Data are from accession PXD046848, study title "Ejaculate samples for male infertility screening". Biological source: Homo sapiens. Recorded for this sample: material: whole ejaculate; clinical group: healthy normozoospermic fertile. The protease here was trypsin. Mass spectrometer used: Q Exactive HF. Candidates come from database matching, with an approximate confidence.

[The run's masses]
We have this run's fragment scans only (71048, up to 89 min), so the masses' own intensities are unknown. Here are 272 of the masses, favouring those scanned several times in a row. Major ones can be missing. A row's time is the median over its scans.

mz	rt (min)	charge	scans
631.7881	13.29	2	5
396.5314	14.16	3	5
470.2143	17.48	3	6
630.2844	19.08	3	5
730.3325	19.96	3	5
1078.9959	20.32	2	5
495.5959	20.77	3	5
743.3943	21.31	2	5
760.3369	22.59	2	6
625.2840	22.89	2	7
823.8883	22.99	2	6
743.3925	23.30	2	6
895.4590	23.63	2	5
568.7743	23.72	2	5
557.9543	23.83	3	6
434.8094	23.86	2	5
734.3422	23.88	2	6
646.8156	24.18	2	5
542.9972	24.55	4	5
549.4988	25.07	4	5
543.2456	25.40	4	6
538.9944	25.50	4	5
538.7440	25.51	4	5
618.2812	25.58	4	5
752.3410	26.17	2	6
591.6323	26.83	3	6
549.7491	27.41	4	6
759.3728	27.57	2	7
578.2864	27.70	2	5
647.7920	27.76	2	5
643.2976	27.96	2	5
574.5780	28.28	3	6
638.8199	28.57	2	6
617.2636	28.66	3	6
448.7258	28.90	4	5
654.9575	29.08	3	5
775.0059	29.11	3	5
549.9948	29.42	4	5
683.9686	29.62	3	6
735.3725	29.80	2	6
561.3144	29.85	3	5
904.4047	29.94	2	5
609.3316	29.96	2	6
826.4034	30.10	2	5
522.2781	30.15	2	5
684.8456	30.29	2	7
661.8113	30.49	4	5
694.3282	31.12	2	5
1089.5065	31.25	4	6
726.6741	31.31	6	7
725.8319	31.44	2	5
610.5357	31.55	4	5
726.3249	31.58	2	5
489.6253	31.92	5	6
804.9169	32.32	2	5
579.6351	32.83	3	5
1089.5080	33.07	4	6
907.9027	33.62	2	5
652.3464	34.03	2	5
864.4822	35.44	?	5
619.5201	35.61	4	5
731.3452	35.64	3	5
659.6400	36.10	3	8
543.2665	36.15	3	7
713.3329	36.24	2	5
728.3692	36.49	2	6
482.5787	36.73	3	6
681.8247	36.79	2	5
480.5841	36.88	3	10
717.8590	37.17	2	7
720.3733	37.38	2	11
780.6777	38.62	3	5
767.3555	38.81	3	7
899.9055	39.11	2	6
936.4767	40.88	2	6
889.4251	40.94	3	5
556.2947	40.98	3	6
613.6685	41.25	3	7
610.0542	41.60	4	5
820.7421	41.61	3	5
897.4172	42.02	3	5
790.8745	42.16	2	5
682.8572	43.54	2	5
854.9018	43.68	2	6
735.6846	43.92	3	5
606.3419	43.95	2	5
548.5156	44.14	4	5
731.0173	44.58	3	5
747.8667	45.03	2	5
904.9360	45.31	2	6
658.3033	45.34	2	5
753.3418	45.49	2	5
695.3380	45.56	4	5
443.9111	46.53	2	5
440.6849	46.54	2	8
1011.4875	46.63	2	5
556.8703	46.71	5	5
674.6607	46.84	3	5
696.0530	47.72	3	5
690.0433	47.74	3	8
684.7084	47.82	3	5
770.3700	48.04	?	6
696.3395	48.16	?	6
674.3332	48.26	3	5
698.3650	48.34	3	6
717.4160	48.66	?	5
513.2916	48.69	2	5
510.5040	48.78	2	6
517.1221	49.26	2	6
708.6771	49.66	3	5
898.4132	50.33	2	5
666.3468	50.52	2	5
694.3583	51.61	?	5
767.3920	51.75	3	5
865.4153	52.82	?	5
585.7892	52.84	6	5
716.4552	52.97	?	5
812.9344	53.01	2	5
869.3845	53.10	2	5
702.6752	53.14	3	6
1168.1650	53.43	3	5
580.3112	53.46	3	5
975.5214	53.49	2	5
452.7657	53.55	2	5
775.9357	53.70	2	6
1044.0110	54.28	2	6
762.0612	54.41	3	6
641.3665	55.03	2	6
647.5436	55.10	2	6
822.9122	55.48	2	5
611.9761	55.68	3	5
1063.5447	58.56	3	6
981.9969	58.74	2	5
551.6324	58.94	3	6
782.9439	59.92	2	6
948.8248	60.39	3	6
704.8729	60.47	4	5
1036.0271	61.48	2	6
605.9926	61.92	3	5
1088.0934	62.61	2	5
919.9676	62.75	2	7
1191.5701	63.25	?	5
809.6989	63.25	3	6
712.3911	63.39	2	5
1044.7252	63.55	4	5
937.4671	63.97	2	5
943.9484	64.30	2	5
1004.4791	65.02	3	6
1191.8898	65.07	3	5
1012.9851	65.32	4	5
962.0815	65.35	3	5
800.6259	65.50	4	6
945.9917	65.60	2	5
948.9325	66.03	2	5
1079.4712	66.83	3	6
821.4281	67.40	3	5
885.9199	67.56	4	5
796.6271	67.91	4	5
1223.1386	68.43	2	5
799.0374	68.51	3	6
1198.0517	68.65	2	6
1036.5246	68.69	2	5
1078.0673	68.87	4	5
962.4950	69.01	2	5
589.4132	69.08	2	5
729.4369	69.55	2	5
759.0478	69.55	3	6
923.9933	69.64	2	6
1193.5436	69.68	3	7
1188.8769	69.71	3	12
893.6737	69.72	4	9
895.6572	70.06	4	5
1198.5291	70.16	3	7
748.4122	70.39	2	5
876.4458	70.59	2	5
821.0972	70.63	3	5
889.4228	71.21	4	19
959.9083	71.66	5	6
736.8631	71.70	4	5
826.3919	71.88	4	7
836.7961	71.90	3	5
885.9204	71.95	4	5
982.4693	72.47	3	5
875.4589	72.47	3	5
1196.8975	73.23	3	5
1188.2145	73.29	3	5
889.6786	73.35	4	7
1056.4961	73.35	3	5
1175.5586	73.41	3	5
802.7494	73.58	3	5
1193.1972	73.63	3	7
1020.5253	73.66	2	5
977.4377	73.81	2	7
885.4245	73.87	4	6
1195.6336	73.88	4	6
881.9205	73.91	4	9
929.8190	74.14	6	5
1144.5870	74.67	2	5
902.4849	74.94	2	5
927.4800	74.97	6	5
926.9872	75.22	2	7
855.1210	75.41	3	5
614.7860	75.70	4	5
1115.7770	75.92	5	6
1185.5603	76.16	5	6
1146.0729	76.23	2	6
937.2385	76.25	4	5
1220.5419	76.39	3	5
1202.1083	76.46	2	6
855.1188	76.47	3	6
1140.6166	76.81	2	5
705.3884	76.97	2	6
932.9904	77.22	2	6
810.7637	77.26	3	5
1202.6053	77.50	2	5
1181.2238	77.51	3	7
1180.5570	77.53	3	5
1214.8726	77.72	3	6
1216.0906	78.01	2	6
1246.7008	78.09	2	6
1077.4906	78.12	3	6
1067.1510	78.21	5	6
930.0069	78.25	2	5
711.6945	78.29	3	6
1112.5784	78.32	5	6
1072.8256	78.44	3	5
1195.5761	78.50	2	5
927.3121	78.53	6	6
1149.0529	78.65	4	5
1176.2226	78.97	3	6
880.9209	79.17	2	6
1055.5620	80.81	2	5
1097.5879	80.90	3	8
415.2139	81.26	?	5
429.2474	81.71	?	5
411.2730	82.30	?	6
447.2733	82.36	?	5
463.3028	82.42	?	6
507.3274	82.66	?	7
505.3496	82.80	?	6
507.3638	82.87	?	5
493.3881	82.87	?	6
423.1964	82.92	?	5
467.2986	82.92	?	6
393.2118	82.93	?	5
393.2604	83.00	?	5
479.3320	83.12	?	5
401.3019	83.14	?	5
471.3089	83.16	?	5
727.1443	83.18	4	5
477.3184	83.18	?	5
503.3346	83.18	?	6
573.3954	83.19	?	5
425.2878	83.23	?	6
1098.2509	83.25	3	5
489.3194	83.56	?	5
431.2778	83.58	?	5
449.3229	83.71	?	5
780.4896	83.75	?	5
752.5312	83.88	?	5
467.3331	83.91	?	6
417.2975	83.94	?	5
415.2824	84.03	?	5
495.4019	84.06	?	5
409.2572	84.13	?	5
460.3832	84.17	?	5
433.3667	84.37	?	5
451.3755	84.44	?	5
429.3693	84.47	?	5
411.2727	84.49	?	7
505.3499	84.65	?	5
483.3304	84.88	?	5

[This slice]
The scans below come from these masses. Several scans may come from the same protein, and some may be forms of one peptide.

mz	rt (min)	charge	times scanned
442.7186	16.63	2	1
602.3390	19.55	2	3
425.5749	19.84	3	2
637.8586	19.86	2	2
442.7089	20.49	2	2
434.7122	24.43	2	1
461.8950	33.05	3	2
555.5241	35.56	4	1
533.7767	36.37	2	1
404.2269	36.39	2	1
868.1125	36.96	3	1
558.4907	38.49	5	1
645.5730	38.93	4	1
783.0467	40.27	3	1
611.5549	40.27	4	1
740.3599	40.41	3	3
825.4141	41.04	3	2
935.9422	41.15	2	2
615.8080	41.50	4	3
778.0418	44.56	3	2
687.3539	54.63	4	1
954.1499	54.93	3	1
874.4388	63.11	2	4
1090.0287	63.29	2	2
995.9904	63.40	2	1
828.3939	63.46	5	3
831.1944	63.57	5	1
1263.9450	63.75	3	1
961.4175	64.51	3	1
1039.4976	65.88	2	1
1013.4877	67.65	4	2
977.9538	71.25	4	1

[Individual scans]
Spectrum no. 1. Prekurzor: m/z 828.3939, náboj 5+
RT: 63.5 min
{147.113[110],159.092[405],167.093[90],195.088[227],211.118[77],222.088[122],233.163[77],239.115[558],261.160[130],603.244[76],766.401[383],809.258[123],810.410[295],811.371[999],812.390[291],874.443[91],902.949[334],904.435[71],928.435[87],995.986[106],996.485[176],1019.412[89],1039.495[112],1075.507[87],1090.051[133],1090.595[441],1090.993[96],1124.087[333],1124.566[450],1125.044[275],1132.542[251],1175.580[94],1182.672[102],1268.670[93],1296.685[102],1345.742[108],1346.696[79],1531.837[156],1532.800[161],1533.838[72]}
Possible identities:
1. STC[Carbamidomethyl]SGDSGGPLVC[Carbamidomethyl]NGVLQGITSWGSEPC[Carbamidomethyl]ALPERPSLYTK (confidence 60%)
Fragment annotation: y9+ 1090.595, Imm-W 159.092, y13++ 766.401, y16++ 902.949, y17++ isotope 996.485, b9+ 809.258, y18++ 1039.495, y1+ 147.113, y17++ 995.986, y15++ 874.443, b11+ 1019.412

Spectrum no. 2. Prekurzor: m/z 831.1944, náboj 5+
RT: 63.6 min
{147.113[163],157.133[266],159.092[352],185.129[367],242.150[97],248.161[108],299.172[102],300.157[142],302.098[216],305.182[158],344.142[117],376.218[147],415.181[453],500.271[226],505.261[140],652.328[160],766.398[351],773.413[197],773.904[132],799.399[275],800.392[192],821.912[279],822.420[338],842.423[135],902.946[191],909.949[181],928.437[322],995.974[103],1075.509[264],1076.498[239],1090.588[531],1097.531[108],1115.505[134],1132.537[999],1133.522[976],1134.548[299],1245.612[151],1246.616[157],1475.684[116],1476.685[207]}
Possible identities:
1. STC[Carbamidomethyl]SGD[Methyl]SGGPLVC[Carbamidomethyl]NGVLQGITSWGSEPC[Carbamidomethyl]ALPERPSLYTK (confidence 25%)
Fragment annotation: y9+ 1090.588, Imm-W 159.092, y13++ 766.398, y14-H2O++ isotope 822.420, y14-H2O++ 821.912, y16++ 902.946, y1+ 147.113, y2+ 248.161, int LQG 299.172

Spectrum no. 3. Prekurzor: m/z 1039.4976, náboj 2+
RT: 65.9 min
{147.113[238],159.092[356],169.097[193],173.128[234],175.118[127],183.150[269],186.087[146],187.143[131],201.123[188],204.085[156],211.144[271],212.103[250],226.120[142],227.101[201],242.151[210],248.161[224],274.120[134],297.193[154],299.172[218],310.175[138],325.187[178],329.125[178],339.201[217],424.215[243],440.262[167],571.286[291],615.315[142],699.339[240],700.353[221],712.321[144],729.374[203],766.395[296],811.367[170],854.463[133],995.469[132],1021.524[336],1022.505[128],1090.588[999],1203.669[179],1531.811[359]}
Possible identities:
1. SWGSEPC[Carbamidomethyl]ALPERPSLYTK (confidence 85%)
Fragment annotation: y9+ 1090.588, y13+ 1531.811, Imm-W 159.092, y13++ 766.395, y1+ 147.113, y2+ 248.161, y10+ 1203.669, int PC[Carbamidomethyl]A 329.125, b2+ 274.120

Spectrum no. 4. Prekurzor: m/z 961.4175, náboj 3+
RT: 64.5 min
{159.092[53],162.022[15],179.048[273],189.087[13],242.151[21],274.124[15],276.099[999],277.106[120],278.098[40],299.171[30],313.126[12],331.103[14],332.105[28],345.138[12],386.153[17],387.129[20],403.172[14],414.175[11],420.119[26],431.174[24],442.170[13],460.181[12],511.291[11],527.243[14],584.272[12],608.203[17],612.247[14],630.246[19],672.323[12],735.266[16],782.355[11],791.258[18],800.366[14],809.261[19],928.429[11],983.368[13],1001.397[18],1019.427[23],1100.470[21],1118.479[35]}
Possible identities:
1. STC[Carbamidomethyl]SGDSGGPLVC[Carbamidomethyl]NGVLQGITSWGSEPC[Carbamidomethyl] (confidence 90%)
Fragment annotation: y2+ 276.099, y1+ 179.048, Imm-W 159.092, b12+ 1118.479, int LQG 299.171, int C[Carbamidomethyl]SGD 420.119, int VC[Carbamidomethyl]NG 431.174, b11+ 1019.427, int LQ 242.151, b12-H2O+ 1100.470, y3-H2O+ 387.129, b9+ 809.261, b9-H2O+ 791.258, b11-H2O+ 1001.397, b6+ 608.203, y6+ 735.266, b3-H2O+ 331.103, b2+ 189.087, int WGSE 460.181

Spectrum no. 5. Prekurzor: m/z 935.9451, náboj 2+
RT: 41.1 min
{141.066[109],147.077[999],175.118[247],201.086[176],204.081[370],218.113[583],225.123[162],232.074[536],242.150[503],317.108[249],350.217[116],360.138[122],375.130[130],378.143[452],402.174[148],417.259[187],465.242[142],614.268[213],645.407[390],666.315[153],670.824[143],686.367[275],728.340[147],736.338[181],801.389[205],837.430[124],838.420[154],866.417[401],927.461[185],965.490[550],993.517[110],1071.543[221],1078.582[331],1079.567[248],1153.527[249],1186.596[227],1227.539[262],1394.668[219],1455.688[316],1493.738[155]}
Possible identities:
1. LQC[Carbamidomethyl]VDLHVISNDVC[Carbamidomethyl]AQ (confidence 99%)
Fragment annotation: y1+ 147.077, y2+ 218.113, b8+ 965.490, int C[Carbamidomethyl]A 232.074, b2+ 242.150, y3+ 378.143, b7+ 866.417, int C[Carbamidomethyl]A-CO 204.081, b9+ 1078.582, int SND 317.108, b12+ 1394.668, y2-NH3+ 201.086, b2-NH3+ 225.123, b13+ 1493.738, a7+ 838.420, b3+ 402.174, int VDLH 465.242, int C[Carbamidomethyl]VD 375.130, int LHV 350.217

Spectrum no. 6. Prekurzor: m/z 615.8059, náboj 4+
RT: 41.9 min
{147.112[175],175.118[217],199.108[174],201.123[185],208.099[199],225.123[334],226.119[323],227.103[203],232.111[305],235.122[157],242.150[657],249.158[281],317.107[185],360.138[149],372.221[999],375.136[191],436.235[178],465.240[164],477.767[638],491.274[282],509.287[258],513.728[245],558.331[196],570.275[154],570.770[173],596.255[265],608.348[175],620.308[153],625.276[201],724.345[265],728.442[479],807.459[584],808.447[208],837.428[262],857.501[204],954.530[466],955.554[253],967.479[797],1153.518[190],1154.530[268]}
Possible identities:
1. LQC[Carbamidomethyl]VDLHVISNDVC[Carbamidomethyl]AQVHPQK (confidence 90%)
Fragment annotation: y3+ 372.221, y8+ 967.479, b2+ 242.150, y7+ 807.459, b2-NH3+ 225.123, y4-H2O+ 491.274, y4+ 509.287, int C[Carbamidomethyl]VD 375.136, int SND 317.107, y5+ 608.348, y1+ 147.112

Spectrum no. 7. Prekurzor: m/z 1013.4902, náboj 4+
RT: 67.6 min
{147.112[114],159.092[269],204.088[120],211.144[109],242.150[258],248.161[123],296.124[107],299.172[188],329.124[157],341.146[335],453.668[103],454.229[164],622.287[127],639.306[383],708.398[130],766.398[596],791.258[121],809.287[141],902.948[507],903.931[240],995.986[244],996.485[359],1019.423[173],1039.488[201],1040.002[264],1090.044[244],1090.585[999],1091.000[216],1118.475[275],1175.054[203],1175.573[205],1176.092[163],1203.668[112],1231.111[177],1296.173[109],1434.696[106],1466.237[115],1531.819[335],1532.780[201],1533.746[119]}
Relative to scan 3, the neutral mass is about 1972.95 Da heavier. Shared peaks include that scan's y1+, y2+, y9+, y10+ and y13++.
Possible identities:
1. TC[Carbamidomethyl]SGDSGGPLVC[Carbamidomethyl]NGVLQGITSWGSEPC[Carbamidomethyl]ALPERPSLYTK (confidence 90%)
Fragment annotation: y9+ 1090.585, y13++ 766.398, y16++ 902.948, y17++ isotope 996.485, Imm-W 159.092, int LQ 242.150, y17++ 995.986, y18++ 1039.488, int LQG 299.172, int PC[Carbamidomethyl]A 329.124, y6+ 708.398, y2+ 248.161, y1+ 147.112, y10+ 1203.668, int PL 211.144

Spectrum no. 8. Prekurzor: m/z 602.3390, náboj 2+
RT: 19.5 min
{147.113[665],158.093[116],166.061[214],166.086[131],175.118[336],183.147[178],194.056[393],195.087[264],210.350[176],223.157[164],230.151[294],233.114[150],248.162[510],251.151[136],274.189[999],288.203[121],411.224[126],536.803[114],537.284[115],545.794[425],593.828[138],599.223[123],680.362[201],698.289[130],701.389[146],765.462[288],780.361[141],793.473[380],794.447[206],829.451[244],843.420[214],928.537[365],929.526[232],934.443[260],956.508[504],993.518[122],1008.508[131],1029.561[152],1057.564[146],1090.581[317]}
Against scan 3, this peptide measures about 874.32 Da lighter. The peaks in common include that scan's y1+, y2+ and y9+.
Possible identities:
1. LPERPSLYTK (confidence 99%)
Fragment annotation: y1+ 147.113, y2+ 248.162, b8+ 956.508, y9++ 545.794, y9+ 1090.581, y2-H2O+ 230.151, b6+ 680.362, a2+ 183.147, a9+ 1029.561, b9+ 1057.564, precursor-NH3++ 593.828, y3+ 411.224, y8+ 993.518, y9-NH3++ 537.284, y9-H2O++ 536.803

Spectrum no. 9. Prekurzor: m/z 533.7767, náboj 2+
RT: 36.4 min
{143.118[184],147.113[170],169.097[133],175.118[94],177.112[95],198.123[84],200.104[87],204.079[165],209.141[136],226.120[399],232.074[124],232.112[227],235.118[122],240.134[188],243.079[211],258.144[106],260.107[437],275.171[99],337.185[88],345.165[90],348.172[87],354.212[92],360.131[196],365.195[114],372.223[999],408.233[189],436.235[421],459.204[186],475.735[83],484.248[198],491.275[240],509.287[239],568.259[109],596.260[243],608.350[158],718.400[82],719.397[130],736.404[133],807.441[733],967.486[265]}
Compared with scan 6, the neutral mass is about 1393.66 Da lighter. The peaks in common include scan 6's y1+, y3+, y4+, y5+, y7+ and y8+.
Possible identities:
1. VC[Carbamidomethyl]AQVHPQK (confidence 99%)
Fragment annotation: y3+ 372.223, y7+ 807.441, b2+ 260.107, int PQ 226.120, y8+ 967.486, y4-H2O+ 491.275, y4+ 509.287, a2+ 232.112, y8++ 484.248, int C[Carbamidomethyl]AQ 360.131, b4+ 459.204, y1+ 147.113, int C[Carbamidomethyl]A-CO 204.079, y5+ 608.350, y6+ 736.404, y6-NH3+ 719.397, int C[Carbamidomethyl]A 232.074, int HP 235.118, int QVH 365.195, y2-NH3+ 258.144, y2+ 275.171, y3-H2O+ 354.212, int AQ 200.104, b6++ 348.172, int PQ-CO 198.123, y8-NH3++ 475.735

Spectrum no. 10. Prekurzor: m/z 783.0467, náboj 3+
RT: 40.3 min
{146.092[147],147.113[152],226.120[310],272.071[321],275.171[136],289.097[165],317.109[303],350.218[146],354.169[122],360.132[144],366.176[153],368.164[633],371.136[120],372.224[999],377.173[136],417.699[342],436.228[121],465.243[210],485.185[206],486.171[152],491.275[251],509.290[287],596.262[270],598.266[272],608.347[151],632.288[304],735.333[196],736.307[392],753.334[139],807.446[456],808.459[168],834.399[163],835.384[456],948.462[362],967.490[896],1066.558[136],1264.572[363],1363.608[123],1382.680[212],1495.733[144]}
Against scan 6, this peptide measures about 113.08 Da lighter. Recurring here: scan 6's y1+, y3+, y4+, y5+, y7+ and y8+.
Possible identities:
1. QC[Carbamidomethyl]VDLHVISNDVC[Carbamidomethyl]AQVHPQK (confidence 99%)
Fragment annotation: y3+ 372.224, y8+ 967.490, b6-H2O++ 368.164, y7+ 807.446, b7-NH3+ 835.384, b6-NH3+ 736.307, b11-NH3+ 1264.572, b8-NH3+ 948.462, b7-H2O++ 417.699, b2-NH3+ 272.071, int PQ 226.120, b11-H2O++ 632.288, int SND 317.109, y4+ 509.290, b5-H2O+ 598.266, y4-H2O+ 491.275, int VDLH 465.243, b4-H2O+ 485.185, b6-H2O+ 735.333, b2+ 289.097, b7-H2O+ 834.399, int DLH 366.176, y1+ 147.113, b4-NH3+ 486.171, y5+ 608.347, int LHV 350.218, int C[Carbamidomethyl]AQ 360.132, y13+ 1495.733, b6+ 753.334, y2+ 275.171, y9+ 1066.558, b6++ 377.173, b12-NH3+ 1363.608, int AQVH 436.228, b3-NH3+ 371.136

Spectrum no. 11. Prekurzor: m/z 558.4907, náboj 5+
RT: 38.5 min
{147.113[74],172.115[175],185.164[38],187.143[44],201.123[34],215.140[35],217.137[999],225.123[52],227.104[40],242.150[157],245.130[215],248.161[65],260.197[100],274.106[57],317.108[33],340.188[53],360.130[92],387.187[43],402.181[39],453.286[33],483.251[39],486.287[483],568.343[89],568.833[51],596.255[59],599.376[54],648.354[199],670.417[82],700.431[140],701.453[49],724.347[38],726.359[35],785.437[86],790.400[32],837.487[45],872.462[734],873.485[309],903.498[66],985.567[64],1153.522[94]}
Compared with scan 6, this peptide measures about 328.22 Da heavier. Shared peaks include that scan's b2+ and y1+. Shifted by that mass: scan 6's y3+ to 700.431 (y6+ here).
Possible identities:
1. LQC[Carbamidomethyl]VDLHVISNDVC[Carbamidomethyl]AQVHPQKVTK (confidence 90%)
Fragment annotation: y11++ 648.354, b2+ 242.150, y6+ 700.431, y10++ 568.343, y1+ 147.113, y2+ 248.161, b2-NH3+ 225.123, y7+ 837.487, b8++ 483.251, b3+ 402.181

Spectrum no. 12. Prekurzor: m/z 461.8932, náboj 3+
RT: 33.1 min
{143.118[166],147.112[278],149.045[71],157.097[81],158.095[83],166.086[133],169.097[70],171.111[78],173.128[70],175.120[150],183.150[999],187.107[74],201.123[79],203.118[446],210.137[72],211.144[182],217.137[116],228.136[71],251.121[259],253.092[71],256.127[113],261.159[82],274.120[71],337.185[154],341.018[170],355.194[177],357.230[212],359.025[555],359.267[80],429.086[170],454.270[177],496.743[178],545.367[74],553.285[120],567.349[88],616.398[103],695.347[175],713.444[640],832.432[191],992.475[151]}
Possible identities:
1. FMLC[Carbamidomethyl]AGRWTGGK (confidence 90%)
Fragment annotation: y1+ 147.112, a2+ 251.121, y8+ 832.432, y9++ 496.743, y9+ 992.475, y10++ 553.285, y3+ 261.159, y2-NH3+ 187.107

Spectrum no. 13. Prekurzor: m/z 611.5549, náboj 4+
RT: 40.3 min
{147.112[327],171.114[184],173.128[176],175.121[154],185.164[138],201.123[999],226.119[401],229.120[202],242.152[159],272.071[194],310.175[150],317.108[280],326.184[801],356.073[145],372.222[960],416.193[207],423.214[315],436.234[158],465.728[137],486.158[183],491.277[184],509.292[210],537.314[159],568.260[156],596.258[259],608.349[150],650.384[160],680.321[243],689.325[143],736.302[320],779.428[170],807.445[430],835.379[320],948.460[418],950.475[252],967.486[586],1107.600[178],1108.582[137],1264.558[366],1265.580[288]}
Possible identities:
1. LQC[Carbamidomethyl]VDLHVISN[Ammonia-loss]DVC[Carbamidomethyl]AQVHPQK (confidence 30%)
Fragment annotation: y3+ 372.222, y8+ 967.486, y7+ 807.445, b8-NH3+ 948.460, y1+ 147.112, b12-H2O++ 680.321, b2+ 242.152, y5+ 608.349, b12++ 689.325

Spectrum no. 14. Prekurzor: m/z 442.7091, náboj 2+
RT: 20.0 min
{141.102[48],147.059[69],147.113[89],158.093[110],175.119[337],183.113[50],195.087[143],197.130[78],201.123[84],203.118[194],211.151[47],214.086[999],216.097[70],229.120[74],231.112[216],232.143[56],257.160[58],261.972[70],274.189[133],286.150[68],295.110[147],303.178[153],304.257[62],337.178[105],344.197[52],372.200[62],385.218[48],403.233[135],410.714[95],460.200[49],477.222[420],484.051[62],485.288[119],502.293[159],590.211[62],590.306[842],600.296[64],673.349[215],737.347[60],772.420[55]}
Possible identities:
1. FM[Oxidation]LC[Propionamide]AGR (confidence 90%)
Fragment annotation: y5+ 590.306, y4+ 477.222, y1+ 175.119, b2-CH4SO+ 231.112, y6-CH4SO+ 673.349, y3+ 303.178, b2+ 295.110, y1-NH3+ 158.093, y3-NH3+ 286.150, y6+ 737.347, y2+ 232.143, b3-CH4SO+ 344.197, y4-NH3+ 460.200

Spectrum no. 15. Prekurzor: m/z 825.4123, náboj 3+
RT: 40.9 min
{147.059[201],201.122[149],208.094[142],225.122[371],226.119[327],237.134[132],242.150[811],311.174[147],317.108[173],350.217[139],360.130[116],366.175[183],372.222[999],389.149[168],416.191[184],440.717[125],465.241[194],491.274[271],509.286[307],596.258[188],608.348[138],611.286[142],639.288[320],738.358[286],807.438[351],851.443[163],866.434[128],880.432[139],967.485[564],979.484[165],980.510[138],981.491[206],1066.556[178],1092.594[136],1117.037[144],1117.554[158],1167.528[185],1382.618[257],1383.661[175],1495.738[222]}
Against scan 6, the neutral mass is about 14.02 Da heavier. Shared peaks include that scan's b2+, y3+, y4+, y5+ and y8+.
Possible identities:
1. LQC[Propionamide]VDLHVISNDVC[Carbamidomethyl]AQVHPQK (confidence 90%)
Fragment annotation: y3+ 372.222, b2+ 242.150, y8+ 967.485, b2-NH3+ 225.122, y7+ 807.438, int PQ 226.119, y4+ 509.286, y4-H2O+ 491.274, y13+ 1495.738, int VDLH 465.241, b3+ 416.191, int DLH 366.175, y9+ 1066.556, int SND 317.108, int C[Propionamide]VD 389.149, b8+ 979.484, int IS 201.122, y19++ 1117.037, int LHV 350.217, b7+ 880.432, y5+ 608.348, b9+ 1092.594, int HV 237.134, y15++ 866.434, b7++ 440.717, int C[Carbamidomethyl]AQ 360.130

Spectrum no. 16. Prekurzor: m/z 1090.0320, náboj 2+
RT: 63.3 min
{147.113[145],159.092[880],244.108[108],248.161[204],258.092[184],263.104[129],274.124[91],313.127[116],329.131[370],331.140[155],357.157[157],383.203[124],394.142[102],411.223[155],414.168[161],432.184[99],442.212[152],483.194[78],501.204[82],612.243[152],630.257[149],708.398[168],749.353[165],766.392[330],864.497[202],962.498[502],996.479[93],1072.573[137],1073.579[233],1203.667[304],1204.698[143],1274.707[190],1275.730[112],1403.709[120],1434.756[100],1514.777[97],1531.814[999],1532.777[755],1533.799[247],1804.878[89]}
Relative to scan 3, this peptide measures about 101.07 Da heavier. The peaks in common include scan 3's y1+, y2+, y10+, y13+ and y13++.
Possible identities:
1. TSWGSEPC[Carbamidomethyl]ALPERPSLYTK (confidence 99%)
Fragment annotation: y13+ 1531.814, Imm-W 159.092, y13++ 766.392, y10+ 1203.667, y9-NH3+ 1073.579, y2+ 248.161, y7+ 864.497, y11+ 1274.707, int PC[Carbamidomethyl] 258.092, y6+ 708.398, b3-H2O+ 357.157, int SWG 331.140, y3+ 411.223, int PC[Carbamidomethyl]AL 442.212, b6-H2O+ 630.257, y1+ 147.113, y9-H2O+ 1072.573, int PER 383.203, int SWG-H2O 313.127, int WG 244.108, y12+ 1434.756, b4+ 432.184, y13-NH3+ 1514.777, y16+ 1804.878, b5-H2O+ 501.204

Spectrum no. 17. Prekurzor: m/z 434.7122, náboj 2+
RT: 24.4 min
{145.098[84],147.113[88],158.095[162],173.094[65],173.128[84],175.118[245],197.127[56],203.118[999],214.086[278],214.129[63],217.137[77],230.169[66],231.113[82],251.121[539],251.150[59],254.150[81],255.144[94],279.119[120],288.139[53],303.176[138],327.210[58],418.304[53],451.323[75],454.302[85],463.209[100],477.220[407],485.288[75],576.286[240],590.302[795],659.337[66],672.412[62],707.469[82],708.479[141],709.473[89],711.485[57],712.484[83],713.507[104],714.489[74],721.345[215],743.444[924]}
Compared with scan 14, this peptide measures about 15.99 Da lighter. Recurring here: that scan's y1+, y3+, y4+ and y5+. Moved by the same mass: scan 14's b2+ to 279.119, y6+ to 721.345.
Possible identities:
1. FMLC[Propionamide]AGR (confidence 75%)
Fragment annotation: y5+ 590.302, a2+ 251.121, y4+ 477.220, y1+ 175.118, y6+ 721.345, y3+ 303.176, b2+ 279.119, y2-H2O+ 214.129

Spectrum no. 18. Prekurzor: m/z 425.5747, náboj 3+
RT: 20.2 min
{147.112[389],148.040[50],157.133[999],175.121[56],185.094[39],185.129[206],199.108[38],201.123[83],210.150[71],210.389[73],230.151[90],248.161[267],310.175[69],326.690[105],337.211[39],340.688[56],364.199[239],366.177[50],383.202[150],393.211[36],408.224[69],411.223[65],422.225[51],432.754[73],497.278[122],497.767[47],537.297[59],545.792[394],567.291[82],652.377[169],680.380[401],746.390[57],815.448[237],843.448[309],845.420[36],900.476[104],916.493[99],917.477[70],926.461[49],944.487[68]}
Relative to scan 8, the neutral mass is about 71.04 Da heavier. The peaks in common include that scan's y1+, y2+ and y9++.
Possible identities:
1. ALPERPSLYTK (confidence 99%)
Fragment annotation: a2+ 157.133, y9++ 545.792, y1+ 147.112, y2+ 248.161, y9+++ 364.199, b2+ 185.129, int PER 383.202, y8++ 497.278, y2-H2O+ 230.151, int SL 201.123, int PERPS 567.291, b8++ 432.754, b4+ 411.223, int PS 185.094, b4-H2O+ 393.211

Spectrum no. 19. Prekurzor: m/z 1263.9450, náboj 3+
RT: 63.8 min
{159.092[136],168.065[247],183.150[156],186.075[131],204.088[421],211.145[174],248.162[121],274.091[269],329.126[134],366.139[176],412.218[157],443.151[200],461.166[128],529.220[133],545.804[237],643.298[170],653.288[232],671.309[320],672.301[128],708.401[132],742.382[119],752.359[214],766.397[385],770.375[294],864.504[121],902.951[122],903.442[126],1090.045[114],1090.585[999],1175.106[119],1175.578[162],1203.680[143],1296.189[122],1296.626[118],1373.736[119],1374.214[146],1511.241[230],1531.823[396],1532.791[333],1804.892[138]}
Relative to scan 7, the neutral mass is about 261.12 Da lighter. Recurring here: scan 7's y2+, y6+, y9+, y10+, y13++ and y16++.
Possible identities:
1. SGDSGGPLVC[Carbamidomethyl]NGVLQGITSWGSEPC[Carbamidomethyl]ALPERPSLYTK (confidence 90%)
Fragment annotation: y9+ 1090.585, y13+ 1531.823, y13++ 766.397, b8+ 671.309, b9+ 770.375, y9++ 545.804, b8-H2O+ 653.288, b9-H2O+ 752.359, b6-H2O+ 443.151, int PL 211.145, int PL-CO 183.150, y10+ 1203.680, y16+ 1804.892, Imm-W 159.092, y6+ 708.401, b6+ 461.166, y16++ 902.951, y7+ 864.504, y2+ 248.162, y25++ 1373.736, a9+ 742.382, y21++ 1175.106, b14-NH3+ 1296.626, y19++ 1090.045

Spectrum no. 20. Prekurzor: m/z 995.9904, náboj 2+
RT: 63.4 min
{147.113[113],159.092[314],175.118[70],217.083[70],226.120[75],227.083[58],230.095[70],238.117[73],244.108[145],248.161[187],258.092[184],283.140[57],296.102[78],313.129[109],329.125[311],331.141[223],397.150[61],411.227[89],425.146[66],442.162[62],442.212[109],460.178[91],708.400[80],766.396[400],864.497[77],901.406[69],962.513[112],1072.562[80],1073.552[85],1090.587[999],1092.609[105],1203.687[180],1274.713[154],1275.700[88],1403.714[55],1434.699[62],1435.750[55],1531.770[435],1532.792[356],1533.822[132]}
Against scan 3, the neutral mass is about 87.01 Da lighter. The peaks in common include scan 3's y1+, y2+, y9+, y10+ and y13++.
Possible identities:
1. WGSEPC[Carbamidomethyl]ALPERPSLYTK (confidence 99%)
Fragment annotation: y9+ 1090.587, y13+ 1531.770, y13++ 766.396, Imm-W 159.092, b3+ 331.141, y2+ 248.161, int PC[Carbamidomethyl] 258.092, y10+ 1203.687, y11+ 1274.713, b2+ 244.108, y1+ 147.113, int PC[Carbamidomethyl]AL 442.212, b3-H2O+ 313.129, b4+ 460.178, y3+ 411.227, y9-NH3+ 1073.552, y9-H2O+ 1072.562, y6+ 708.400, y7+ 864.497, int SE 217.083, int PC[Carbamidomethyl]-CO 230.095

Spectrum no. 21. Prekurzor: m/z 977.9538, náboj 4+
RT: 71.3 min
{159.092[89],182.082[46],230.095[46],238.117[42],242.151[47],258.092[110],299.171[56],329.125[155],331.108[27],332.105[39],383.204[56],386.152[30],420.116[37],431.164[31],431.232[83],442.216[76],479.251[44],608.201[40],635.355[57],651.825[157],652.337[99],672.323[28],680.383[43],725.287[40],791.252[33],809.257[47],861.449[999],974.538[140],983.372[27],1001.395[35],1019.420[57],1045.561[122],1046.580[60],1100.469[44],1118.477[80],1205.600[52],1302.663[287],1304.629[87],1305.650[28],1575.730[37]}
Relative to scan 4, the neutral mass is about 1026.56 Da heavier. Recurring here: that scan's b6+, b9+, b11+ and b12+. Shifted by that mass: that scan's y1+ to 1205.600 (y10+ here), y2+ to 1302.663 (y11+ here).
Possible identities:
1. STC[Carbamidomethyl]SGDSGGPLVC[Carbamidomethyl]NGVLQGITSWGSEPC[Carbamidomethyl]ALPERPSLY (confidence 90%)
Fragment annotation: y7+ 861.449, y11+ 1302.663, y11++ 651.825, y8+ 974.538, y9+ 1045.561, int PC[Carbamidomethyl] 258.092, Imm-W 159.092, y7++ 431.232, b12+ 1118.477, int PC[Carbamidomethyl]AL 442.216, y5+ 635.355, b11+ 1019.420, int PER 383.204, int LQG 299.171, y10+ 1205.600, b9+ 809.257, int LQ 242.151, int PC[Carbamidomethyl]-CO 230.095, y1+ 182.082, y4+ 479.251, b12-H2O+ 1100.469, b6+ 608.201, int C[Carbamidomethyl]NG 332.105, y14+ 1575.730, b11-H2O+ 1001.395, b9-H2O+ 791.252, b3-H2O+ 331.108

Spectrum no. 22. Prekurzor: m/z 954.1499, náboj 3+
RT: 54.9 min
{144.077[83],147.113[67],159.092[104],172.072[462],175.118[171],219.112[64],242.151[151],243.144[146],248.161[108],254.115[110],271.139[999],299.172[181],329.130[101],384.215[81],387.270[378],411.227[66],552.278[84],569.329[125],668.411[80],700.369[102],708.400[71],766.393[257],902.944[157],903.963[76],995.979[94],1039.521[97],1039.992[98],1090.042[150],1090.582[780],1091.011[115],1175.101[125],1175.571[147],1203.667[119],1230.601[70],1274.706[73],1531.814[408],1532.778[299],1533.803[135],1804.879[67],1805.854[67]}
Relative to scan 16, the neutral mass is about 681.38 Da heavier. The peaks in common include scan 16's y2+, y3+, y6+, y10+, y11+, y13+, y13++ and y16+.
Possible identities:
1. NGVLQGITSWGSEPC[Carbamidomethyl]ALPERPSLYTK (confidence 99%)
Fragment annotation: b3+ 271.139, y9+ 1090.582, b2+ 172.072, y13+ 1531.814, y13++ 766.393, int LQG 299.172, y16++ 902.944, int LQ 242.151, y19++ 1090.042, a3+ 243.144, y21++ 1175.101, y10+ 1203.667, b3-NH3+ 254.115, y2+ 248.161, Imm-W 159.092, int PC[Carbamidomethyl]A 329.130, y18++ 1039.521, y17++ 995.979, b6-NH3+ 552.278, a2+ 144.077, y11+ 1274.706, y6+ 708.400, y22-NH3++ 1230.601, y1+ 147.113, y16+ 1804.879, y3+ 411.227

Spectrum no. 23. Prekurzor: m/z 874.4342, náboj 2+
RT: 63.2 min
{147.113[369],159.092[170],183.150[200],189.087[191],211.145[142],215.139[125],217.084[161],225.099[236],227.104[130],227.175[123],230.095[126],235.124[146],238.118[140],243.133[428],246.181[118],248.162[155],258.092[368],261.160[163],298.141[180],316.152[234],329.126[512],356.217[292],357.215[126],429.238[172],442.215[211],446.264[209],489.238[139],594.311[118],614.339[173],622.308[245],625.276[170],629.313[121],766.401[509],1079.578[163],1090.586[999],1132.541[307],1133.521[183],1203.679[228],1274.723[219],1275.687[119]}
Compared with scan 20, this peptide measures about 243.11 Da lighter. Recurring here: scan 20's y1+, y2+, y9+, y10+, y11+ and y13++.
Possible identities:
1. SEPC[Carbamidomethyl]ALPERPSLYTK (confidence 85%)
Fragment annotation: y9+ 1090.586, y13++ 766.401, y1+ 147.113, y10+ 1203.679, y11+ 1274.723, int PC[Carbamidomethyl]AL 442.215, a2+ 189.087, b2+ 217.084, y2+ 248.162, y5-NH3+ 594.311

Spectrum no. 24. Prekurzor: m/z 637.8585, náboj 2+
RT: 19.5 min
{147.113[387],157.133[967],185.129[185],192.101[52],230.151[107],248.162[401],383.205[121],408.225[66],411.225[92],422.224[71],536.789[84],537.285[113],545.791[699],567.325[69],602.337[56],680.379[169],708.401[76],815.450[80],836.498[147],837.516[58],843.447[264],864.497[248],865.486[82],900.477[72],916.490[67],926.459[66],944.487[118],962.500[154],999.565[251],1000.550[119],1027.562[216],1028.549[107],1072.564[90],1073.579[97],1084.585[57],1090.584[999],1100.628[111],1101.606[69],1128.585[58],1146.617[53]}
The same neutral mass as scan 18, at another charge. Recurring here: that scan's b2+, b4+, y1+, y2+ and y9++.
Possible identities:
1. ALPERPSLYTK (confidence 99%)
Fragment annotation: y9+ 1090.584, a2+ 157.133, y9++ 545.791, y2+ 248.162, y1+ 147.113, a9+ 999.565, b8+ 864.497, b9+ 1027.562, b2+ 185.129, a8+ 836.498, int PER 383.205, y9-NH3++ 537.285, y2-H2O+ 230.151, y9-NH3+ 1073.579, b4+ 411.225, y9-H2O+ 1072.564, y9-H2O++ 536.789, y6+ 708.401, b5+ 567.325, b10+ 1128.585, y10++ 602.337

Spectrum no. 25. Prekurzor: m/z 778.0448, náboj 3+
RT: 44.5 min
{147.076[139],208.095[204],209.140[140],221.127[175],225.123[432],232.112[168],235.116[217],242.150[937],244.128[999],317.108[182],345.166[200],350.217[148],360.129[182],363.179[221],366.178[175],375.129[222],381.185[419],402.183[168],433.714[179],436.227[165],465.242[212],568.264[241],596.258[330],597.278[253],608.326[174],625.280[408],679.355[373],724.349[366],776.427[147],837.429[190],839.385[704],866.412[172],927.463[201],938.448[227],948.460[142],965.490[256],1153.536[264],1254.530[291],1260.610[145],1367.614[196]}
Against scan 11, the neutral mass is about 456.30 Da lighter. The peaks in common include that scan's b2+ and b3+. Moved by the same mass: that scan's y6+ to 244.128 (y2+ here), y7+ to 381.185 (y3+ here).
Possible identities:
1. LQC[Carbamidomethyl]VDLHVISNDVC[Carbamidomethyl]AQVHPQ (confidence 99%)
Fragment annotation: y2+ 244.128, b2+ 242.150, y7+ 839.385, b2-NH3+ 225.123, y3+ 381.185, y6+ 679.355, y11+ 1254.530, b8+ 965.490, y8+ 938.448, y3-H2O+ 363.179, int VDLH 465.242, y12+ 1367.614, int SND 317.108, b7++ 433.714, int DLH 366.178, y5+ 608.326, b7+ 866.412, b3+ 402.183, int AQVH 436.227, int LHV 350.217, b8-NH3+ 948.460, y1+ 147.076

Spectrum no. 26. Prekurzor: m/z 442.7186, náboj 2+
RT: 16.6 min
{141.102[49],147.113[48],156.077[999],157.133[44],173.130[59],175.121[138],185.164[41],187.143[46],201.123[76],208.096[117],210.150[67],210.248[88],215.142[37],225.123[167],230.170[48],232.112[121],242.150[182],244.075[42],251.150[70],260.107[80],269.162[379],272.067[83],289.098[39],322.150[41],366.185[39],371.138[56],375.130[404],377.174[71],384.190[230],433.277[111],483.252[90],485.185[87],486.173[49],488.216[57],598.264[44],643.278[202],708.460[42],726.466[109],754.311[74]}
Possible identities:
1. LQC[Carbamidomethyl]VDLH (confidence 98%)
Fragment annotation: y1+ 156.077, y2+ 269.162, y3+ 384.190, y5+ 643.278, b2+ 242.150, b2-NH3+ 225.123, int C[Carbamidomethyl]V-CO 232.112, y4+ 483.252, int C[Carbamidomethyl]V 260.107, y6-NH3+ 754.311, y6-H2O++ 377.174, y2-H2O+ 251.150, int C[Carbamidomethyl]VDL 488.216, b5-H2O+ 598.264, y5++ 322.150, int QC[Carbamidomethyl] 289.098

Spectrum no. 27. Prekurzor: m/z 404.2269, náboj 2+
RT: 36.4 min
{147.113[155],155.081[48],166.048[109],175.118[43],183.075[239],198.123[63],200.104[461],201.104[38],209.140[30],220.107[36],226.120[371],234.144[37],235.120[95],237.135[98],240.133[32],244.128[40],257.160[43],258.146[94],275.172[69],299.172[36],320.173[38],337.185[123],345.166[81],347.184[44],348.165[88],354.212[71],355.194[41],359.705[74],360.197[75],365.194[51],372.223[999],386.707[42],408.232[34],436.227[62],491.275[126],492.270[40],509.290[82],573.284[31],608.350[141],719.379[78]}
Compared with scan 9, this peptide measures about 259.10 Da lighter. Recurring here: scan 9's y1+, y2+, y3+, y4+ and y5+. Moved by the same mass: scan 9's b4+ to 200.104 (b2+ here).
Possible identities:
1. AQVHPQK (confidence 99%)
Fragment annotation: y3+ 372.223, b2+ 200.104, int PQ 226.120, b2-NH3+ 183.075, y1+ 147.113, y5+ 608.350, y4-H2O+ 491.275, int VH 237.135, int HP 235.120, y2-NH3+ 258.146, y4+ 509.290, y6-NH3+ 719.379, y6-NH3++ 360.197, y3-H2O+ 354.212, y2+ 275.172, int PQ-CO 198.123, b4+ 436.227, int QVH 365.194, y2-H2O+ 257.160, y3-NH3+ 355.194, b3+ 299.172, a4+ 408.232, int VH-CO 209.140

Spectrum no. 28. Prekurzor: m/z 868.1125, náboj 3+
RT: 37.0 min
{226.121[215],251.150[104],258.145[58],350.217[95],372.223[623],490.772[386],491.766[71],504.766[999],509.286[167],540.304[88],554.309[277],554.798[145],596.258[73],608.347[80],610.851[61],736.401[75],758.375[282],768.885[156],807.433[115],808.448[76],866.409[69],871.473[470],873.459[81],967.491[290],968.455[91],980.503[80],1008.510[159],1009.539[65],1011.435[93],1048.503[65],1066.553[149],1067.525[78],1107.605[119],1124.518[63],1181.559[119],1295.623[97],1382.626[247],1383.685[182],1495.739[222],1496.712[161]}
Compared with scan 15, the neutral mass is about 128.10 Da heavier. The peaks in common include that scan's y3+, y4+, y5+, y7+, y8+, y9+ and y13+. Moved by the same mass, divided by the ion's charge: scan 15's b7+ to 1008.510 (b8+ here), b7++ to 504.766 (b8++ here), b8+ to 1107.605 (b9+ here).
Possible identities:
1. KLQC[Propionamide]VDLHVISNDVC[Carbamidomethyl]AQVHPQK (confidence 70%)
Fragment annotation: b8++ 504.766, y3+ 372.223, b7+ 871.473, y8+ 967.491, b6+ 758.375, b9++ 554.309, y12+ 1382.626, y13+ 1495.739, int PQ 226.121, y4+ 509.286, b8+ 1008.510, b13++ 768.885, y9+ 1066.553, y10+ 1181.559, b9+ 1107.605, y7+ 807.433, int LH 251.150, y11+ 1295.623, int LHV 350.217, y5+ 608.347, y17++ 980.503, y6+ 736.401, b10++ 610.851, y2-NH3+ 258.145

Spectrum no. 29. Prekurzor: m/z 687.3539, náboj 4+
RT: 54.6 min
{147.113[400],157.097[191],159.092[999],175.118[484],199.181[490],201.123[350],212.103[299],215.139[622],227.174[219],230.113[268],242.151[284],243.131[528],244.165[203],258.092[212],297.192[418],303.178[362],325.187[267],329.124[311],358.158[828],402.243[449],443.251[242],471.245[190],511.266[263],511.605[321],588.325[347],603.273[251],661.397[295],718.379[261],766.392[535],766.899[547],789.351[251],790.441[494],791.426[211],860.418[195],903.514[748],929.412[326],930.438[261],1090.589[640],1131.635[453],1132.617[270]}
Possible identities:
1. GVLQGITSWGSEPC[Carbamidomethyl]ALPERPSLYTK (confidence 50%)
Fragment annotation: Imm-W 159.092, y9+ 1090.589, y13++ isotope 766.899, y13++ 766.392, y1+ 147.113, y13+++ isotope 511.605, y13+++ 511.266, b2+ 157.097

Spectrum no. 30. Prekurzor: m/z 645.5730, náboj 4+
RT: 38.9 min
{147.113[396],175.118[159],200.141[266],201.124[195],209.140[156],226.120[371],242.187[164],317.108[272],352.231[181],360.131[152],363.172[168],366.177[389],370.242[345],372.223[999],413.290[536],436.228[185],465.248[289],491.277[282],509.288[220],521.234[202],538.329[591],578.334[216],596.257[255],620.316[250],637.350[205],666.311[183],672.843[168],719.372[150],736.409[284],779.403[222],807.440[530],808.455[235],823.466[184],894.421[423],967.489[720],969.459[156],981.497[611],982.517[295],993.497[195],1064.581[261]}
Possible identities:
1. KLQC[Trioxidation]VDLHVISNDVC[Carbamidomethyl]AQVHPQK (confidence 40%)
Fragment annotation: y3+ 372.223, y8+ 967.489, y7+ 807.440, y1+ 147.113, int DLH 366.177, b3+ 370.242, int VDLH 465.248, y6+ 736.409, int SND 317.108, b5+ 620.316, y4+ 509.288, b4+ 521.234, int AQVH 436.228, b3-H2O+ 352.231, b2+ 242.187, int C[Carbamidomethyl]AQ 360.131, y6-NH3+ 719.372

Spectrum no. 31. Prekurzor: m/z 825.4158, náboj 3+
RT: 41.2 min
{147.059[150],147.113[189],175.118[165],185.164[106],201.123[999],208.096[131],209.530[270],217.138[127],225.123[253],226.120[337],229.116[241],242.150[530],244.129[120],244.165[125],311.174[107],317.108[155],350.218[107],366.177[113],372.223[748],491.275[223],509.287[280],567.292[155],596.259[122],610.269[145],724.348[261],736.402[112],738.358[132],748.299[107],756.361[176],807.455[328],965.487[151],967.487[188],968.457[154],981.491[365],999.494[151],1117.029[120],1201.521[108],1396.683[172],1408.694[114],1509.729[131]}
Possible identities:
1. LQC[Carbamidomethyl]VDLHVISNDVC[Propionamide]AQVHPQK (confidence 40%)
Fragment annotation: int IS 201.123, y3+ 372.223, b2+ 242.150, y8+ 981.491, int PQ 226.120, y7+ 807.455, y4+ 509.287, b2-NH3+ 225.123, int DL 229.116, y4-H2O+ 491.275, y1+ 147.113, y12+ 1396.683, int SND 317.108, b8+ 965.487, b13-H2O++ 738.358, y13+ 1509.729, y19++ 1117.029, int DLH 366.177, y6+ 736.402, int LHV 350.218

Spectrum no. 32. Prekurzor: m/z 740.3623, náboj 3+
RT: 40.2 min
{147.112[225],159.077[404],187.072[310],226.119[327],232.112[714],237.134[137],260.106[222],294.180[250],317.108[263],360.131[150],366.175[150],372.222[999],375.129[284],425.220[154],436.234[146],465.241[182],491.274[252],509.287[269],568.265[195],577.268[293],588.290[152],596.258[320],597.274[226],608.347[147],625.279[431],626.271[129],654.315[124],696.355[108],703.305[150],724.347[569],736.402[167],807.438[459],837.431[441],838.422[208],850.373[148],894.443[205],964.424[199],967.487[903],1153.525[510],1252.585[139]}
Against scan 10, the neutral mass is about 128.05 Da lighter. Recurring here: scan 10's y1+, y3+, y4+, y5+, y7+ and y8+. Shifted by that mass: scan 10's b6+ to 625.279 (b5+ here).
Possible identities:
1. C[Carbamidomethyl]VDLHVISNDVC[Carbamidomethyl]AQVHPQK (confidence 99%)
Fragment annotation: y3+ 372.222, y8+ 967.487, a2+ 232.112, b6+ 724.347, b10+ 1153.525, y7+ 807.438, b7+ 837.431, b5+ 625.279, int PQ 226.119, b10++ 577.268, b3+ 375.129, y4+ 509.287, int SND 317.108, y4-H2O+ 491.274, y1+ 147.112, b2+ 260.106, b17-NH3++ 964.424, b10-H2O++ 568.265, int VDLH 465.241, y6+ 736.402, int DLH 366.175, int C[Carbamidomethyl]AQ 360.131, y5+ 608.347, b11+ 1252.585, int HV 237.134

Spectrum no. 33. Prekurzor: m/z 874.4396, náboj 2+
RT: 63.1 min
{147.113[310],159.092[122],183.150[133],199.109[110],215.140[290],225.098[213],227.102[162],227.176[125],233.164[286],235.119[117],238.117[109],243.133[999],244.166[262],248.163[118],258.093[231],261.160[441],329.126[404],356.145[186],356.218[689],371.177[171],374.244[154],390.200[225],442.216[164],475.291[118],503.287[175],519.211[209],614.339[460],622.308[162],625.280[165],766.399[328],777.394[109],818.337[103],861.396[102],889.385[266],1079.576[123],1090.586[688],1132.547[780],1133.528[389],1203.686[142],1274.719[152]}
Same precursor as scan 23 and at about the same time. The peaks in common include that scan's y1+, y2+, y9+, y10+, y11+ and y13++.
Possible identities:
1. SEPC[Carbamidomethyl]ALPERPSLYTK (confidence 85%)
Fragment annotation: y9+ 1090.586, y13++ 766.399, y1+ 147.113, y11+ 1274.719, y10+ 1203.686, y2+ 248.163

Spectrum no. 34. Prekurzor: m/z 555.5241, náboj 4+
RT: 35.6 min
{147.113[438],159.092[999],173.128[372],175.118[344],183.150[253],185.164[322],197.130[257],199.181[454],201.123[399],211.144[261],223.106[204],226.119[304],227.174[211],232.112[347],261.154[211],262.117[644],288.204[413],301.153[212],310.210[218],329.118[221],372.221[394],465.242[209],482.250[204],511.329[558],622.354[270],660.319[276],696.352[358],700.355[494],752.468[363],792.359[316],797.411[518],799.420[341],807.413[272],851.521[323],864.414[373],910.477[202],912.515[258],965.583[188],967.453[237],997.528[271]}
Possible identities: none found

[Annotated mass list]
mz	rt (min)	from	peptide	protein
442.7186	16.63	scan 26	LQC[Carbamidomethyl]VDLH	KLK3
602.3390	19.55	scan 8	LPERPSLYTK	KLK3
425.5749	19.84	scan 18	ALPERPSLYTK	KLK3
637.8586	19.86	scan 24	ALPERPSLYTK	KLK3
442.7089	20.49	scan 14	FM[Oxidation]LC[Propionamide]AGR	KLK3
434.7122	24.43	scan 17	FMLC[Propionamide]AGR (uncertain)	KLK3, if the peptide is right
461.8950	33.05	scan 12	FMLC[Carbamidomethyl]AGRWTGGK	KLK3
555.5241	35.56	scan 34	not assigned	-
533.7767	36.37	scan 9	VC[Carbamidomethyl]AQVHPQK	KLK3
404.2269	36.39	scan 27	AQVHPQK	KLK3
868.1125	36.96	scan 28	KLQC[Propionamide]VDLHVISNDVC[Carbamidomethyl]AQVHPQK (uncertain)	KLK3, if the peptide is right
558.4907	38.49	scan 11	LQC[Carbamidomethyl]VDLHVISNDVC[Carbamidomethyl]AQVHPQKVTK	KLK3
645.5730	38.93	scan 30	KLQC[Trioxidation]VDLHVISNDVC[Carbamidomethyl]AQVHPQK (only a guess)	KLK3, if the peptide is right
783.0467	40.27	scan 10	QC[Carbamidomethyl]VDLHVISNDVC[Carbamidomethyl]AQVHPQK	KLK3
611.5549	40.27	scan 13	LQC[Carbamidomethyl]VDLHVISN[Ammonia-loss]DVC[Carbamidomethyl]AQVHPQK (only a guess)	KLK3, if the peptide is right
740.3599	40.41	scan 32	C[Carbamidomethyl]VDLHVISNDVC[Carbamidomethyl]AQVHPQK	KLK3
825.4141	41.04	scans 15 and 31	LQC[Propionamide]VDLHVISNDVC[Carbamidomethyl]AQVHPQK	KLK3
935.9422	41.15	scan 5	LQC[Carbamidomethyl]VDLHVISNDVC[Carbamidomethyl]AQ	KLK3
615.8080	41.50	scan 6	LQC[Carbamidomethyl]VDLHVISNDVC[Carbamidomethyl]AQVHPQK	KLK3
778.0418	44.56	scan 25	LQC[Carbamidomethyl]VDLHVISNDVC[Carbamidomethyl]AQVHPQ	KLK3
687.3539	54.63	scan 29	GVLQGITSWGSEPC[Carbamidomethyl]ALPERPSLYTK (only a guess)	KLK3, if the peptide is right
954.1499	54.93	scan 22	NGVLQGITSWGSEPC[Carbamidomethyl]ALPERPSLYTK	KLK3
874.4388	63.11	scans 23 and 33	SEPC[Carbamidomethyl]ALPERPSLYTK	KLK3
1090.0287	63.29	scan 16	TSWGSEPC[Carbamidomethyl]ALPERPSLYTK	KLK3
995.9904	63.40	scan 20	WGSEPC[Carbamidomethyl]ALPERPSLYTK	KLK3
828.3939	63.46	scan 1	STC[Carbamidomethyl]SGDSGGPLVC[Carbamidomethyl]NGVLQGITSWGSEPC[Carbamidomethyl]ALPERPSLYTK (uncertain)	KLK3, if the peptide is right
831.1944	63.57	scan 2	STC[Carbamidomethyl]SGD[Methyl]SGGPLVC[Carbamidomethyl]NGVLQGITSWGSEPC[Carbamidomethyl]ALPERPSLYTK (only a guess)	KLK3, if the peptide is right
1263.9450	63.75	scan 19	SGDSGGPLVC[Carbamidomethyl]NGVLQGITSWGSEPC[Carbamidomethyl]ALPERPSLYTK	KLK3
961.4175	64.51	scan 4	STC[Carbamidomethyl]SGDSGGPLVC[Carbamidomethyl]NGVLQGITSWGSEPC[Carbamidomethyl]	KLK3
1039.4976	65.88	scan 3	SWGSEPC[Carbamidomethyl]ALPERPSLYTK	KLK3
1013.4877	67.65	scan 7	TC[Carbamidomethyl]SGDSGGPLVC[Carbamidomethyl]NGVLQGITSWGSEPC[Carbamidomethyl]ALPERPSLYTK	KLK3
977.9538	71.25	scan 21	STC[Carbamidomethyl]SGDSGGPLVC[Carbamidomethyl]NGVLQGITSWGSEPC[Carbamidomethyl]ALPERPSLY	KLK3

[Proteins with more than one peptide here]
- Scans 3, 4, 5, 6, 7, 8, 9, 10, 11, 12, 14, 15, 16, 18, 19, 20, 21, 22, 23, 24, 25, 26, 27, 32 and 33: 22 peptides of Prostate-specific antigen (KLK3, P07288). These scans cover residues 171-245 of its 261 residues. Scans 1, 2, 13, 17, 28, 29, 30 and 31 may belong here too.